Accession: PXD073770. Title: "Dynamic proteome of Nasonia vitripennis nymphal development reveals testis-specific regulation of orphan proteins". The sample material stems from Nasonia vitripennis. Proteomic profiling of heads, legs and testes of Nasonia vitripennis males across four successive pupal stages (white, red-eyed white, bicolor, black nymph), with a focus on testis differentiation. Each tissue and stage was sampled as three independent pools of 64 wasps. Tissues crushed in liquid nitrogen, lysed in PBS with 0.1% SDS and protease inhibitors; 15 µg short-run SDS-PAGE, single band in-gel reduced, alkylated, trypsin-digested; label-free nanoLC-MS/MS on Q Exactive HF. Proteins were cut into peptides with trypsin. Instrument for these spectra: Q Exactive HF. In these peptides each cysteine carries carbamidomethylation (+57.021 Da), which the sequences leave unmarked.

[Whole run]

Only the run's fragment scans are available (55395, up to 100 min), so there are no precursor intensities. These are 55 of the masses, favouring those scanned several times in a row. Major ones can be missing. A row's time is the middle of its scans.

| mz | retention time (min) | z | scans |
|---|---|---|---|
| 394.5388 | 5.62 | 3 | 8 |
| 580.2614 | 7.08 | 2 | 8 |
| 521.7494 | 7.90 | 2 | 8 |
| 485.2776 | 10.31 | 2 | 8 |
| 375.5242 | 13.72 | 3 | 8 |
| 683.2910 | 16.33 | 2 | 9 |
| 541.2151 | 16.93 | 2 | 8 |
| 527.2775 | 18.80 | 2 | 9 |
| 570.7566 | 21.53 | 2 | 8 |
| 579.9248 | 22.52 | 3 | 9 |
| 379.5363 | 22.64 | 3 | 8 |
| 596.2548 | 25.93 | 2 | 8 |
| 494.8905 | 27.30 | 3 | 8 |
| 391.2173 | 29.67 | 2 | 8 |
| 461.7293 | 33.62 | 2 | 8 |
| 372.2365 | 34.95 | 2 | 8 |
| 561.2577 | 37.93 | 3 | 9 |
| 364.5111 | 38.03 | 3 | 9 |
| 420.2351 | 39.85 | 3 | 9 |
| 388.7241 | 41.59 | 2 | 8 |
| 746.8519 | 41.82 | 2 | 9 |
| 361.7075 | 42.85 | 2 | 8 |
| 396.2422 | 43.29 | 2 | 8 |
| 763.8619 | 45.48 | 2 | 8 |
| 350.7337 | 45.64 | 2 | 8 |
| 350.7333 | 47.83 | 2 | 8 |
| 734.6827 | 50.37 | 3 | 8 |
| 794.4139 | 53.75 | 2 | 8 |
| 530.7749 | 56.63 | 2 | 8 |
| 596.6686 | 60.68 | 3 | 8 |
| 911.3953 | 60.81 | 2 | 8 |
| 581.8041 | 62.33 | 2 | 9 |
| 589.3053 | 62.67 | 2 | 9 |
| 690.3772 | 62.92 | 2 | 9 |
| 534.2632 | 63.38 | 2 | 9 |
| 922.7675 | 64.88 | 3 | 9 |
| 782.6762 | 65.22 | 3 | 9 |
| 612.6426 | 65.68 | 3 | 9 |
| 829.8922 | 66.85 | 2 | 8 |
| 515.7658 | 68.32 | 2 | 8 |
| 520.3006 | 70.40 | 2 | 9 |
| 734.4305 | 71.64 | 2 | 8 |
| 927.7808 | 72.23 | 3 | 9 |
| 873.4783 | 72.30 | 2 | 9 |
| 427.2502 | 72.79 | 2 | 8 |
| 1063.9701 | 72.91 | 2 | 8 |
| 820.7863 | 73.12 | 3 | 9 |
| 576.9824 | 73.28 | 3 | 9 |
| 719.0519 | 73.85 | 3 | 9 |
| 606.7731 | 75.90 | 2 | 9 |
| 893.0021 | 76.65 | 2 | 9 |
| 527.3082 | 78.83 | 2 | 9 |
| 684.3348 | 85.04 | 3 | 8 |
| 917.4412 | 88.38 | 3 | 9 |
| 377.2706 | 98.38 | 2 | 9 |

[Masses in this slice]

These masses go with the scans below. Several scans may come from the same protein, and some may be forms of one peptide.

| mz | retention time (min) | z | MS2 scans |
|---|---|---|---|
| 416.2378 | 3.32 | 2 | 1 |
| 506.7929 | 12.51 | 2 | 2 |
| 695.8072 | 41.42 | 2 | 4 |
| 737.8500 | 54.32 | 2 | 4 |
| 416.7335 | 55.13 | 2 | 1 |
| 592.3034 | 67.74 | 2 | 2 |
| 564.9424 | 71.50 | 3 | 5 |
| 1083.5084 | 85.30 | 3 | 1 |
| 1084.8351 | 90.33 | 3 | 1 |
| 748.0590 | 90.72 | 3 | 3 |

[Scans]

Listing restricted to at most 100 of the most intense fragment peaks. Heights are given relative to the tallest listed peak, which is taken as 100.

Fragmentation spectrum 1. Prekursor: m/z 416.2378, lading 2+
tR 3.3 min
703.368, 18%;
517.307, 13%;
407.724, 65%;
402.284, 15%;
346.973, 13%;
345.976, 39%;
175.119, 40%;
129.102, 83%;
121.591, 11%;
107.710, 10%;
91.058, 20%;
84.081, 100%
Leading candidate: KADDVKR (0.99)
Protein: Isocitrate dehydrogenase [NADP] (A0A7M7GAJ9)
Peak annotations: 175.119 -> y1, 402.284 -> y3, 517.307 -> y4, 703.368 -> y6, 407.724 -> precursor-NH3^2, 84.081 -> imm. K-NH3

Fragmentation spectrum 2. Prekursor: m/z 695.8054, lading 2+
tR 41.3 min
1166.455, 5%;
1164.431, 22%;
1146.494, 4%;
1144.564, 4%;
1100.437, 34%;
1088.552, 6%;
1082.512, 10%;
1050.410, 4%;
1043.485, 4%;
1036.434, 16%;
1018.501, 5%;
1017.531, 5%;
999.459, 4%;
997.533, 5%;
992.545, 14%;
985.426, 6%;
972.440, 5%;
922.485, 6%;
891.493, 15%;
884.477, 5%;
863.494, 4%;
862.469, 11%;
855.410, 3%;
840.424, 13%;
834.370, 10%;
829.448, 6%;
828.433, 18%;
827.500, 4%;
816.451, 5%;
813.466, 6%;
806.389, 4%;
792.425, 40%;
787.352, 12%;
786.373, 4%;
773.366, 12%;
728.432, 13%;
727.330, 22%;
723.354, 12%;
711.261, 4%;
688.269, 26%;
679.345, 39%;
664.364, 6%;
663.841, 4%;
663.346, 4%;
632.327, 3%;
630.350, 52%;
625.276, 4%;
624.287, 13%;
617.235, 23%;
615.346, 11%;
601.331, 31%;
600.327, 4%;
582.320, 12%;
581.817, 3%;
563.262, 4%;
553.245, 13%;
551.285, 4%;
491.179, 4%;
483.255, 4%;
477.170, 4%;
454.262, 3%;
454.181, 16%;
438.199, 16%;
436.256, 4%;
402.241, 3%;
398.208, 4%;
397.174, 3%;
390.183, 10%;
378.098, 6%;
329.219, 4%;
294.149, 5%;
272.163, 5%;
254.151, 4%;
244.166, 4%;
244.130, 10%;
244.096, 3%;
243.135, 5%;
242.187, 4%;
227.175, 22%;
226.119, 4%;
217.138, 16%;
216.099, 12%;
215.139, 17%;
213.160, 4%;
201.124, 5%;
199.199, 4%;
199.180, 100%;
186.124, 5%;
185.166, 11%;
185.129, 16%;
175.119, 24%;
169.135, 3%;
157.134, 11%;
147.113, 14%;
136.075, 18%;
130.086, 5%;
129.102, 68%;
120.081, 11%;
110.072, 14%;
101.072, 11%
Leading candidate: LIDDM(ox)VAYCM(ox)K (0.99)
Protein: Isocitrate dehydrogenase [NADP] (A0A7M7GAJ9)
Peak annotations: 147.113 -> y1, 294.149 -> y2, 454.181 -> y3, 617.235 -> y4, 688.269 -> y5, 787.352 -> y6, 1164.431 -> y9, 227.175 -> b2, 129.102 -> y1-H2O, 130.086 -> y1-NH3, 390.183 -> y3-CH4SO, 553.245 -> y4-CH4SO, 723.354 -> y6-CH4SO, 1100.437 -> y9-CH4SO, 199.180 -> a2, 378.098 -> int. DDM(ox), 491.179 -> int. IDDM(ox), 136.075 -> imm. Y
Apparently also in the isolation window: LASQTVLGAGTM(ox)VK, charge 2, m/z 696.38; its peaks: 185.129 -> b2, 272.163 -> b3, 551.285 -> y5, 679.345 -> y7, 792.425 -> y8, 891.493 -> y9, 992.545 -> y10

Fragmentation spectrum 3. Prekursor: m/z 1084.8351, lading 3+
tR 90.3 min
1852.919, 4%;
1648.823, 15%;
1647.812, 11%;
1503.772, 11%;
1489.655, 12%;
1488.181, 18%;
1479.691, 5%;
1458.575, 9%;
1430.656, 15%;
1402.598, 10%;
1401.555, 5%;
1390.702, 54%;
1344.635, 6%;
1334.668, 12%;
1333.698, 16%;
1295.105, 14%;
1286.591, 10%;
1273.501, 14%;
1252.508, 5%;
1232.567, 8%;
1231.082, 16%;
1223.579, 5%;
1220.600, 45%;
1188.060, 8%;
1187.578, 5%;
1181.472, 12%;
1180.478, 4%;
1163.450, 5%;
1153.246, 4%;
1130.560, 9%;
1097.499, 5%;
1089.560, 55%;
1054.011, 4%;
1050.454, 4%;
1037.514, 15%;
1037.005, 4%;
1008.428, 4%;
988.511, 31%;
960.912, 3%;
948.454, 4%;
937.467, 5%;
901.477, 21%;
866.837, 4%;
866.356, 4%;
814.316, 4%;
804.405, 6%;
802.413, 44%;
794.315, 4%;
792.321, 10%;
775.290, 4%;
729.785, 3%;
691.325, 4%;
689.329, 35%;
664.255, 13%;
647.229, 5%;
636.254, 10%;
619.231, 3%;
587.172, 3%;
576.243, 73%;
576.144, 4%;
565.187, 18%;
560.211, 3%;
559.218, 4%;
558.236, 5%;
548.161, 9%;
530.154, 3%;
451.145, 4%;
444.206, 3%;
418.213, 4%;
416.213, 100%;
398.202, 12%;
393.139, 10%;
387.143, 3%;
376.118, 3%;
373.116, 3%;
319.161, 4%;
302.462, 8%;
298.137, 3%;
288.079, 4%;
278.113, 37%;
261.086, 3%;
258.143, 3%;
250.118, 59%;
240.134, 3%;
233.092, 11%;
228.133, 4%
Leading candidate: no confident match

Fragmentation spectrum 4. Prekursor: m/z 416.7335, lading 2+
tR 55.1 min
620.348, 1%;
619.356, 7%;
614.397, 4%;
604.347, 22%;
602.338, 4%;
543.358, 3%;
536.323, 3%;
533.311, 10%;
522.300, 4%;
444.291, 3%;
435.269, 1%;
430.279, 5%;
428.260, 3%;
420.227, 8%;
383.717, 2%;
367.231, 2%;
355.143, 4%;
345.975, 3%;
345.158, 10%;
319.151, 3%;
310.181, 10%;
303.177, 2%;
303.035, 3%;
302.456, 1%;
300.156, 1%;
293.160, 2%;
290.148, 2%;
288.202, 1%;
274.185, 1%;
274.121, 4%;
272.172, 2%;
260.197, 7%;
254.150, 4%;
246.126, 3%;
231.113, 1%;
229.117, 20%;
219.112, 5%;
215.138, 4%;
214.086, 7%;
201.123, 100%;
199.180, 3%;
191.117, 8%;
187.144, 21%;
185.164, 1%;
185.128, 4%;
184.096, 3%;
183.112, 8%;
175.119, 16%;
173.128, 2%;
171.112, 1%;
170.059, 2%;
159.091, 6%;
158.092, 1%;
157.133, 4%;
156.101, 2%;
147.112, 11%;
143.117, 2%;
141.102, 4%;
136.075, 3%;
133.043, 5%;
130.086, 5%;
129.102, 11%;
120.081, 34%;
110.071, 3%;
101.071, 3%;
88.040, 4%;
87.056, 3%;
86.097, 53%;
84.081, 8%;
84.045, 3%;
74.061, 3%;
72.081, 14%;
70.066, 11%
Leading candidate: DLALCIK (0.99)
Protein: Isocitrate dehydrogenase [NADP] (A0A7M7GAJ9)
Peak annotations: 147.112 -> y1, 260.197 -> y2, 420.227 -> y3, 533.311 -> y4, 604.347 -> y5, 229.117 -> b2, 300.156 -> b3, 129.102 -> y1-H2O, 130.086 -> y1-NH3, 88.040 -> a1, 201.123 -> a2, 157.133 -> int. LA-CO, 185.128 -> int. LA, 246.126 -> int. LC-CO, 274.121 -> int. LC, 345.158 -> int. ALC, 84.081 -> imm. K-NH3, 86.097 -> imm. L/I, 133.043 -> imm. C(cam)
Apparently also in the isolation window: AFAILAAR, charge 2, m/z 416.76; its peaks: 175.119 -> y1, 219.112 -> b2, 290.148 -> b3, 430.279 -> y4, 543.358 -> y5, 614.397 -> y6

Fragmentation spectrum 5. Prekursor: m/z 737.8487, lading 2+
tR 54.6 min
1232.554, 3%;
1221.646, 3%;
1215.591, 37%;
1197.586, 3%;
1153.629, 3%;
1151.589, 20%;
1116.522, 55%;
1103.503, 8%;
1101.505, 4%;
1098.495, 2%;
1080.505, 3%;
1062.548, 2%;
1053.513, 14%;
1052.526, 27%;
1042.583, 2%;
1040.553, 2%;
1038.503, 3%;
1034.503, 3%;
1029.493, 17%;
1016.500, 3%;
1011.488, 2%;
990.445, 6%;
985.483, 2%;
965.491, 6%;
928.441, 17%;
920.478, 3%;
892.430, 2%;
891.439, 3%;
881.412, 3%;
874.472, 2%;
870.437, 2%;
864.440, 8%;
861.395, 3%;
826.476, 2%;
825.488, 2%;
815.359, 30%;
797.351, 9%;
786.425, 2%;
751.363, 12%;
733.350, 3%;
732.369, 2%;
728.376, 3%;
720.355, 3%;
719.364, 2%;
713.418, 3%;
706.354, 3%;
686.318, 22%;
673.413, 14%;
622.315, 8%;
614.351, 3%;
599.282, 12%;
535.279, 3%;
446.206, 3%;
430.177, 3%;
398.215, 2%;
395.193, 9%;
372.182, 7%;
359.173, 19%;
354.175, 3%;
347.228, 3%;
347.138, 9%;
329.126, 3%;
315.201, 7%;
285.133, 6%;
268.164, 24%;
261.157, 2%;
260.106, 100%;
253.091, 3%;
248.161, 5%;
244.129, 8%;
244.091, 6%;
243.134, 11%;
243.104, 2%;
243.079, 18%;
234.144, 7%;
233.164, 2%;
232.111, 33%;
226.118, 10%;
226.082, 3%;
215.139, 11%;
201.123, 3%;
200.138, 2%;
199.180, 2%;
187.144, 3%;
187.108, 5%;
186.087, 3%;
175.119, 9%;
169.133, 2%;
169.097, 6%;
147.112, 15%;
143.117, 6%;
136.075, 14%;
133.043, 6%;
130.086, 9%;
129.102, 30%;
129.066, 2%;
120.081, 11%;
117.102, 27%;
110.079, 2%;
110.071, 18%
Leading candidate: VCVSTIESGFM(ox)TK (0.99)
Protein: Isocitrate dehydrogenase [NADP] (A0A7M7GAJ9)
Peak annotations: 147.112 -> y1, 248.161 -> y2, 395.193 -> y3, 599.282 -> y5, 686.318 -> y6, 815.359 -> y7, 928.441 -> y8, 1029.493 -> y9, 1116.522 -> y10, 1215.591 -> y11, 260.106 -> b2, 359.173 -> b3, 446.206 -> b4, 1080.505 -> b10, 129.102 -> y1-H2O, 130.086 -> y1-NH3, 622.315 -> y6-CH4SO, 751.363 -> y7-CH4SO, 797.351 -> y7-H2O, 864.440 -> y8-CH4SO, 965.491 -> y9-CH4SO, 1011.488 -> y9-H2O, 1052.526 -> y10-CH4SO, 1151.589 -> y11-CH4SO, 1197.586 -> y11-H2O, 232.111 -> a2, 169.097 -> int. VS-H2O, 187.108 -> int. VS, 187.144 -> int. TI-CO, 215.139 -> int. TI, 243.134 -> int. IE, 329.126 -> int. CVS-H2O, 347.138 -> int. CVS, 120.081 -> imm. F, 133.043 -> imm. C(cam)

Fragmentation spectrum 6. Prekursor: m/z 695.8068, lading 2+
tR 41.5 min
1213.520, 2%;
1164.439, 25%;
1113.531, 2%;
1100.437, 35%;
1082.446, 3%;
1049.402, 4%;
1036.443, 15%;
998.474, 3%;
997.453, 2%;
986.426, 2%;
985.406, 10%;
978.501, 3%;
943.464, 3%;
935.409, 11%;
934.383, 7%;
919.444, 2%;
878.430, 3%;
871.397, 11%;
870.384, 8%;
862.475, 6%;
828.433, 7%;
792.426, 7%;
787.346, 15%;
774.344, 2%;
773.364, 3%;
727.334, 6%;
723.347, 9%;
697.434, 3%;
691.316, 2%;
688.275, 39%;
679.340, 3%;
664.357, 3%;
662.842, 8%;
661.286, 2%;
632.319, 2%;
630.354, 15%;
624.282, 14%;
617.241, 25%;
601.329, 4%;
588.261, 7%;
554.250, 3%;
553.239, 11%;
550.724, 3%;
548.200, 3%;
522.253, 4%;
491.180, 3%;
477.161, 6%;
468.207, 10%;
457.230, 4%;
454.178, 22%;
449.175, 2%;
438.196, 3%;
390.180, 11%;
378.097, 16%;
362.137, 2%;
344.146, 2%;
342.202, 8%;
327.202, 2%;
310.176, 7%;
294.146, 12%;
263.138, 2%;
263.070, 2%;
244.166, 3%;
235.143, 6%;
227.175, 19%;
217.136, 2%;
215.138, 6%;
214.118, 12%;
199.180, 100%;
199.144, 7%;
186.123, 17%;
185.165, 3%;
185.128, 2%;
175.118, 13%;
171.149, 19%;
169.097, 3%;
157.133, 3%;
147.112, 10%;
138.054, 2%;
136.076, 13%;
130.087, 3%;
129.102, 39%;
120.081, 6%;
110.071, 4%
The same precursor as scan 2 and at about the same time. Recurring here: scan 2's b2, y1, y2, y3, y4, y5, y6 and y9.
Leading candidate: LIDDM(ox)VAYCM(ox)K (0.99)
Protein: Isocitrate dehydrogenase [NADP] (A0A7M7GAJ9)
Peak annotations: 147.112 -> y1, 294.146 -> y2, 454.178 -> y3, 617.241 -> y4, 688.275 -> y5, 787.346 -> y6, 934.383 -> y7, 1049.402 -> y8, 1164.439 -> y9, 227.175 -> b2, 342.202 -> b3, 457.230 -> b4, 129.102 -> y1-H2O, 130.087 -> y1-NH3, 390.180 -> y3-CH4SO, 553.239 -> y4-CH4SO, 624.282 -> y5-CH4SO, 723.347 -> y6-CH4SO, 870.384 -> y7-CH4SO, 985.406 -> y8-CH4SO, 1100.437 -> y9-CH4SO, 1213.520 -> y10-CH4SO, 199.180 -> a2, 263.070 -> int. DM(ox), 344.146 -> int. IDD, 362.137 -> int. DM(ox)V, 378.097 -> int. DDM(ox), 477.161 -> int. DDM(ox)V, 491.180 -> int. IDDM(ox), 136.076 -> imm. Y

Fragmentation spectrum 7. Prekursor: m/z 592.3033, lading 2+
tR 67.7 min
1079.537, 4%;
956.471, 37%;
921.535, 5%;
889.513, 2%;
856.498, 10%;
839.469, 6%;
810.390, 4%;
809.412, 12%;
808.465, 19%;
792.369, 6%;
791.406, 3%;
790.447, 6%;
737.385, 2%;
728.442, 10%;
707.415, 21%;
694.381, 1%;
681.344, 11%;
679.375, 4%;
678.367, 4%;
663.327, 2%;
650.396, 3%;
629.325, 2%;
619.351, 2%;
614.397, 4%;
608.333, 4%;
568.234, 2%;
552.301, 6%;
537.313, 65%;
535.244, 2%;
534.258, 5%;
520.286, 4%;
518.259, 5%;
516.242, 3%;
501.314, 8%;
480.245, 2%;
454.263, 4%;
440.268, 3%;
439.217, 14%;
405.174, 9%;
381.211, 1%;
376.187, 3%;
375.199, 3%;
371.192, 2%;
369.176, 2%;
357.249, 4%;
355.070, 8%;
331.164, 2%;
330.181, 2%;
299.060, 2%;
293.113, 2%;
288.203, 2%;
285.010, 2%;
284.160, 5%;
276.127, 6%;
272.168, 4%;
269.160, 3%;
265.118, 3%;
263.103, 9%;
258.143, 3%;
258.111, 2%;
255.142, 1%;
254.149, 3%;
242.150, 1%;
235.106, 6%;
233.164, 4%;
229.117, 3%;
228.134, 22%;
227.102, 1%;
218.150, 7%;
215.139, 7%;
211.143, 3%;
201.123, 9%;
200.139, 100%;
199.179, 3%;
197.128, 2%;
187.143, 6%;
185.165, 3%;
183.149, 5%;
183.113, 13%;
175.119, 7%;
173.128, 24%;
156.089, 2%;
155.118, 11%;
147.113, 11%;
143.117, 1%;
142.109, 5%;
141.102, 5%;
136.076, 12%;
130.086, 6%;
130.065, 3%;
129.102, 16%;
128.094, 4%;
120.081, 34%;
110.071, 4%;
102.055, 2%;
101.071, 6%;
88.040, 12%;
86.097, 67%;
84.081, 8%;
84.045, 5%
Leading candidate: NIFQEIYEK (0.99)
Protein: Isocitrate dehydrogenase [NADP] (A0A7M7GAJ9)
Peak annotations: 147.113 -> y1, 439.217 -> y3, 552.301 -> y4, 681.344 -> y5, 956.471 -> y7, 228.134 -> b2, 375.199 -> b3, 129.102 -> y1-H2O, 130.086 -> y1-NH3, 258.143 -> y2-H2O, 663.327 -> y5-H2O, 792.369 -> y6-NH3, 200.139 -> a2, 265.118 -> int. YE-CO, 293.113 -> int. YE, 371.192 -> int. QEI, 405.174 -> int. FQE, 518.259 -> int. IFQE, 84.045 -> imm. E-H2O, 84.081 -> imm. K-NH3, 86.097 -> imm. L/I, 101.071 -> imm. Q, 102.055 -> imm. E, 120.081 -> imm. F, 136.076 -> imm. Y
Apparently also in the isolation window: FDLTGIPPAPR, charge 2, m/z 592.33; its peaks: 175.119 -> y1, 263.103 -> b2, 376.187 -> b3, 534.258 -> b5, 537.313 -> y5, 650.396 -> y6, 707.415 -> y7, 808.465 -> y8

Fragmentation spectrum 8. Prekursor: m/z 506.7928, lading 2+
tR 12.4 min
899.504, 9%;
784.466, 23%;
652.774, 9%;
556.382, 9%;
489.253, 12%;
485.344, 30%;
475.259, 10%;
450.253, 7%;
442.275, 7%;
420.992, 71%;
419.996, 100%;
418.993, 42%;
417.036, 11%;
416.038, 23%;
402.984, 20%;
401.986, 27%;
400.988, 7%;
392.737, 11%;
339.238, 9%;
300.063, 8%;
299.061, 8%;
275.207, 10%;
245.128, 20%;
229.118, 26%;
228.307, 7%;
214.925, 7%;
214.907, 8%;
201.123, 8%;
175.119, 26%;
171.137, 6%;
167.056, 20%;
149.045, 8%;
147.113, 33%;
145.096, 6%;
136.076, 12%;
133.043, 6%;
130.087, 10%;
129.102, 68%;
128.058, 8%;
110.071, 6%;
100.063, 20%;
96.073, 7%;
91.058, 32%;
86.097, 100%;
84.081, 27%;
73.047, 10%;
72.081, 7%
Leading candidate: LDNNAPLKK (0.99)
Protein: Isocitrate dehydrogenase [NADP] (A0A7M7GAJ9)
Peak annotations: 147.113 -> y1, 275.207 -> y2, 485.344 -> y4, 556.382 -> y5, 784.466 -> y7, 392.737 -> y7^2, 450.253 -> y8^2, 229.118 -> b2, 129.102 -> y1-H2O, 130.087 -> y1-NH3, 201.123 -> a2, 339.238 -> int. PLK, 84.081 -> imm. K-NH3, 86.097 -> imm. L/I

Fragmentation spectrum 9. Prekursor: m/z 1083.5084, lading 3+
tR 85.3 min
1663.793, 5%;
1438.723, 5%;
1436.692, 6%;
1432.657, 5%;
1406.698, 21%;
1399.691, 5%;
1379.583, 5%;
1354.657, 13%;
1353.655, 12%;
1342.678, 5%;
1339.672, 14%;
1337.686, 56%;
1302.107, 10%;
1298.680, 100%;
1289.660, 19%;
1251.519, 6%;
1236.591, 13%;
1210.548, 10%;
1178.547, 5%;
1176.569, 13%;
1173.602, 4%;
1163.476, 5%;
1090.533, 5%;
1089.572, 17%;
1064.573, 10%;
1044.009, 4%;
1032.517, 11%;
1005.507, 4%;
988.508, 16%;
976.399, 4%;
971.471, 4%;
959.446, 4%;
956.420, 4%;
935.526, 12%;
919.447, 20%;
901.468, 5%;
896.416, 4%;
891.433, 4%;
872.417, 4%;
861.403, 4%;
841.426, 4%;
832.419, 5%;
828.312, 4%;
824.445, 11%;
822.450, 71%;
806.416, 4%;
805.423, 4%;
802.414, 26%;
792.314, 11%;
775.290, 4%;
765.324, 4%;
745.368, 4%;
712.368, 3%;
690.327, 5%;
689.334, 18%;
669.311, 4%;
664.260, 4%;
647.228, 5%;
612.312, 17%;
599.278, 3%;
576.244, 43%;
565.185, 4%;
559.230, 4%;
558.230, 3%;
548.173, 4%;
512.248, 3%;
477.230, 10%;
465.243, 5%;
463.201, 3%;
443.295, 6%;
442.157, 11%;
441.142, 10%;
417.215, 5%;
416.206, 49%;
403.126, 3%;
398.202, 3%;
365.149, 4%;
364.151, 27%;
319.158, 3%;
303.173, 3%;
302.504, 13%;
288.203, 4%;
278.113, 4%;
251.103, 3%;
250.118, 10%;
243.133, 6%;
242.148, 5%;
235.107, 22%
Leading candidate: NYDGDVQSDSVAQGFGSLGLM(ox)TSVLLCPDGK isolated at M+2 (0.99)
Protein: Isocitrate dehydrogenase [NADP] (A0A7M7GAJ9)
Peak annotations: 319.158 -> y3, 416.206 -> y4, 576.244 -> y5, 689.334 -> y6, 802.414 -> y7, 901.468 -> y8, 988.508 -> y9, 1089.572 -> y10, 1236.591 -> y11, 1406.698 -> y13, 832.419 -> y16^2, 278.113 -> b2, 565.185 -> b5, 664.260 -> b6, 792.314 -> b7, 1251.519 -> b12, 1379.583 -> b13, 398.202 -> y4-H2O, 558.230 -> y5-H2O, 971.471 -> y9-NH3, 647.228 -> b6-NH3, 775.290 -> b7-NH3, 250.118 -> a2, 365.149 -> a3, 559.230 -> y5-H2O M+1

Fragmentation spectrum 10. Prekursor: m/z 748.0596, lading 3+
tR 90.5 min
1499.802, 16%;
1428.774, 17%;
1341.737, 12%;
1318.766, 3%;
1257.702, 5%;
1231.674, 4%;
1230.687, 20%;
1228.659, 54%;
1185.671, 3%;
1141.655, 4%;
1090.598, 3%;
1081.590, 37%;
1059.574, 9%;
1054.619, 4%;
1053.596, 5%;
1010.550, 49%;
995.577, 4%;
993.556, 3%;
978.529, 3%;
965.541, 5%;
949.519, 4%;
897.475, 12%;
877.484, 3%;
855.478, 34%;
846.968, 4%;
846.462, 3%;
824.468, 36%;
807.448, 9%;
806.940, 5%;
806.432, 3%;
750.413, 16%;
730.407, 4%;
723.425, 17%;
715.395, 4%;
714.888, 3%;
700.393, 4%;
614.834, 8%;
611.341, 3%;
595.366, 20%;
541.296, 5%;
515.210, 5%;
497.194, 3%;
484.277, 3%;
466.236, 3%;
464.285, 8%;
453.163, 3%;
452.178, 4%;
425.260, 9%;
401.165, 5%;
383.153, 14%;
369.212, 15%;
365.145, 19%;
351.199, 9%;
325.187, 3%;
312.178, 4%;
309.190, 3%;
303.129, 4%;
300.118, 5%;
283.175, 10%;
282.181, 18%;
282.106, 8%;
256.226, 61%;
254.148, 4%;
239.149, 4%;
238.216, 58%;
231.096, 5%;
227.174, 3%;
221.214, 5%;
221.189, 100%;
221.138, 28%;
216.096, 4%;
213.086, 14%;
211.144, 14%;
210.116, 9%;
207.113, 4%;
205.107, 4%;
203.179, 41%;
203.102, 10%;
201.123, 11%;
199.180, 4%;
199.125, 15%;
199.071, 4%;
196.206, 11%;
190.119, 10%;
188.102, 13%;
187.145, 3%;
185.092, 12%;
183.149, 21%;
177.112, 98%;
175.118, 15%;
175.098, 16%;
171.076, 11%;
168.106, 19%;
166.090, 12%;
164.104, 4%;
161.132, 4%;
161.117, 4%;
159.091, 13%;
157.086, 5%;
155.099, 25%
Leading candidate: ETSTNPIASIFAWTQGLLHR (0.99)
Protein: Isocitrate dehydrogenase [NADP] (A0A7M7GAJ9)
Peak annotations: 175.118 -> y1, 312.178 -> y2, 425.260 -> y3, 595.366 -> y5, 723.425 -> y6, 824.468 -> y7, 1010.550 -> y8, 1081.590 -> y9, 541.296 -> y9^2, 1228.659 -> y10, 614.834 -> y10^2, 1341.737 -> y11, 1428.774 -> y12, 714.888 -> y12^2, 1499.802 -> y13, 750.413 -> y13^2, 806.940 -> y14^2, 855.478 -> y15^2, 231.096 -> b2, 807.448 -> y7-NH3, 846.462 -> y15-H2O^2, 846.968 -> y15-NH3^2, 213.086 -> b2-H2O, 300.118 -> b3-H2O, 401.165 -> b4-H2O, 515.210 -> b5-H2O, 203.102 -> a2, 282.181 -> int. PIA, 303.129 -> int. STN, 325.187 -> int. NPI, 369.212 -> int. PIAS, 159.091 -> imm. W, 715.395 -> y12^2 M+1

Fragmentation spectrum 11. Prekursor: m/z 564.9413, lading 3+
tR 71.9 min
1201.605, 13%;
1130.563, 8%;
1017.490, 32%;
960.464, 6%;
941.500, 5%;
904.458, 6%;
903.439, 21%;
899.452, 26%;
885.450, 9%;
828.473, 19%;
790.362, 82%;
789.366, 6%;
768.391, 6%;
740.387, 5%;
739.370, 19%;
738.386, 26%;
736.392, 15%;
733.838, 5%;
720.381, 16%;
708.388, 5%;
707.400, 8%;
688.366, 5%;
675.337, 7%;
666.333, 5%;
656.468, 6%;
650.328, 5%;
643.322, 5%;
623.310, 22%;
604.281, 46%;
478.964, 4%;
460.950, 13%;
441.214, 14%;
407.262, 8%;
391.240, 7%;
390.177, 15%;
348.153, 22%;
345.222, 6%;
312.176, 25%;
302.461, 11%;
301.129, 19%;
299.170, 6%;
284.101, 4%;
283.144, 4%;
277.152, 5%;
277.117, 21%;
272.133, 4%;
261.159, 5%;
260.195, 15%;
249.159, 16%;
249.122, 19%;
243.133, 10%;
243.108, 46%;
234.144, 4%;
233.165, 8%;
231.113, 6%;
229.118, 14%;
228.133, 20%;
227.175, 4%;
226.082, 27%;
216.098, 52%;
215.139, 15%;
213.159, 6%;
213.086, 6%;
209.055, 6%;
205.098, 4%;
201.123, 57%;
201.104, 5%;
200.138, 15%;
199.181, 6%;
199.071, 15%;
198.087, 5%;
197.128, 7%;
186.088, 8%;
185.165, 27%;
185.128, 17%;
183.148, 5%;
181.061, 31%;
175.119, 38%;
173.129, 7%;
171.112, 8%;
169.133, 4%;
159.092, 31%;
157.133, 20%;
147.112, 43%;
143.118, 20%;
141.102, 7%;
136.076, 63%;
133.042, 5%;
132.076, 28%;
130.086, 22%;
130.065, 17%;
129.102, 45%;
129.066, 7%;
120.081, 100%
Leading candidate: SQFEALNIWYEHR (0.99)
Protein: Isocitrate dehydrogenase [NADP] (A0A7M7GAJ9)
Peak annotations: 175.119 -> y1, 312.176 -> y2, 441.214 -> y3, 604.281 -> y4, 1017.490 -> y7, 1130.563 -> y8, 1201.605 -> y9, 739.370 -> y11^2, 216.098 -> b2, 790.362 -> b7, 903.439 -> b8, 198.087 -> b2-H2O, 199.071 -> b2-NH3, 885.450 -> b8-H2O, 299.170 -> int. ALN, 348.153 -> int. FEA, 120.081 -> imm. F, 136.076 -> imm. Y, 159.092 -> imm. W

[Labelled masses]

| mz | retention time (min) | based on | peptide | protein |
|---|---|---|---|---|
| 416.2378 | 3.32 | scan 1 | KADDVKR | Isocitrate dehydrogenase [NADP] (A0A7M7GAJ9) |
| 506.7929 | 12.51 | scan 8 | LDNNAPLKK | Isocitrate dehydrogenase [NADP] (A0A7M7GAJ9) |
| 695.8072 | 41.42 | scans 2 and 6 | LIDDM(ox)VAYCM(ox)K | Isocitrate dehydrogenase [NADP] (A0A7M7GAJ9) |
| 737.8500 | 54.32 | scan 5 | VCVSTIESGFM(ox)TK | Isocitrate dehydrogenase [NADP] (A0A7M7GAJ9) |
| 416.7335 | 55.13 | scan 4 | DLALCIK | Isocitrate dehydrogenase [NADP] (A0A7M7GAJ9) |
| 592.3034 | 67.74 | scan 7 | NIFQEIYEK | Isocitrate dehydrogenase [NADP] (A0A7M7GAJ9) |
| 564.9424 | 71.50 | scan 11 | SQFEALNIWYEHR | Isocitrate dehydrogenase [NADP] (A0A7M7GAJ9) |
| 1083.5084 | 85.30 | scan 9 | NYDGDVQSDSVAQGFGSLGLM(ox)TSVLLCPDGK isolated at M+2 | Isocitrate dehydrogenase [NADP] (A0A7M7GAJ9) |
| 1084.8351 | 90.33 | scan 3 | unassigned | - |
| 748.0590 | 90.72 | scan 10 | ETSTNPIASIFAWTQGLLHR | Isocitrate dehydrogenase [NADP] (A0A7M7GAJ9) |

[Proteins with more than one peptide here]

- Scans 1, 2, 4, 5, 6, 7, 8, 9, 10 and 11: 9 peptides of Isocitrate dehydrogenase [NADP] (A0A7M7GAJ9). These scans cover residues 293-301, 305-328, 339-369, 392-411, 414-422 and 430-456 of its 479 residues.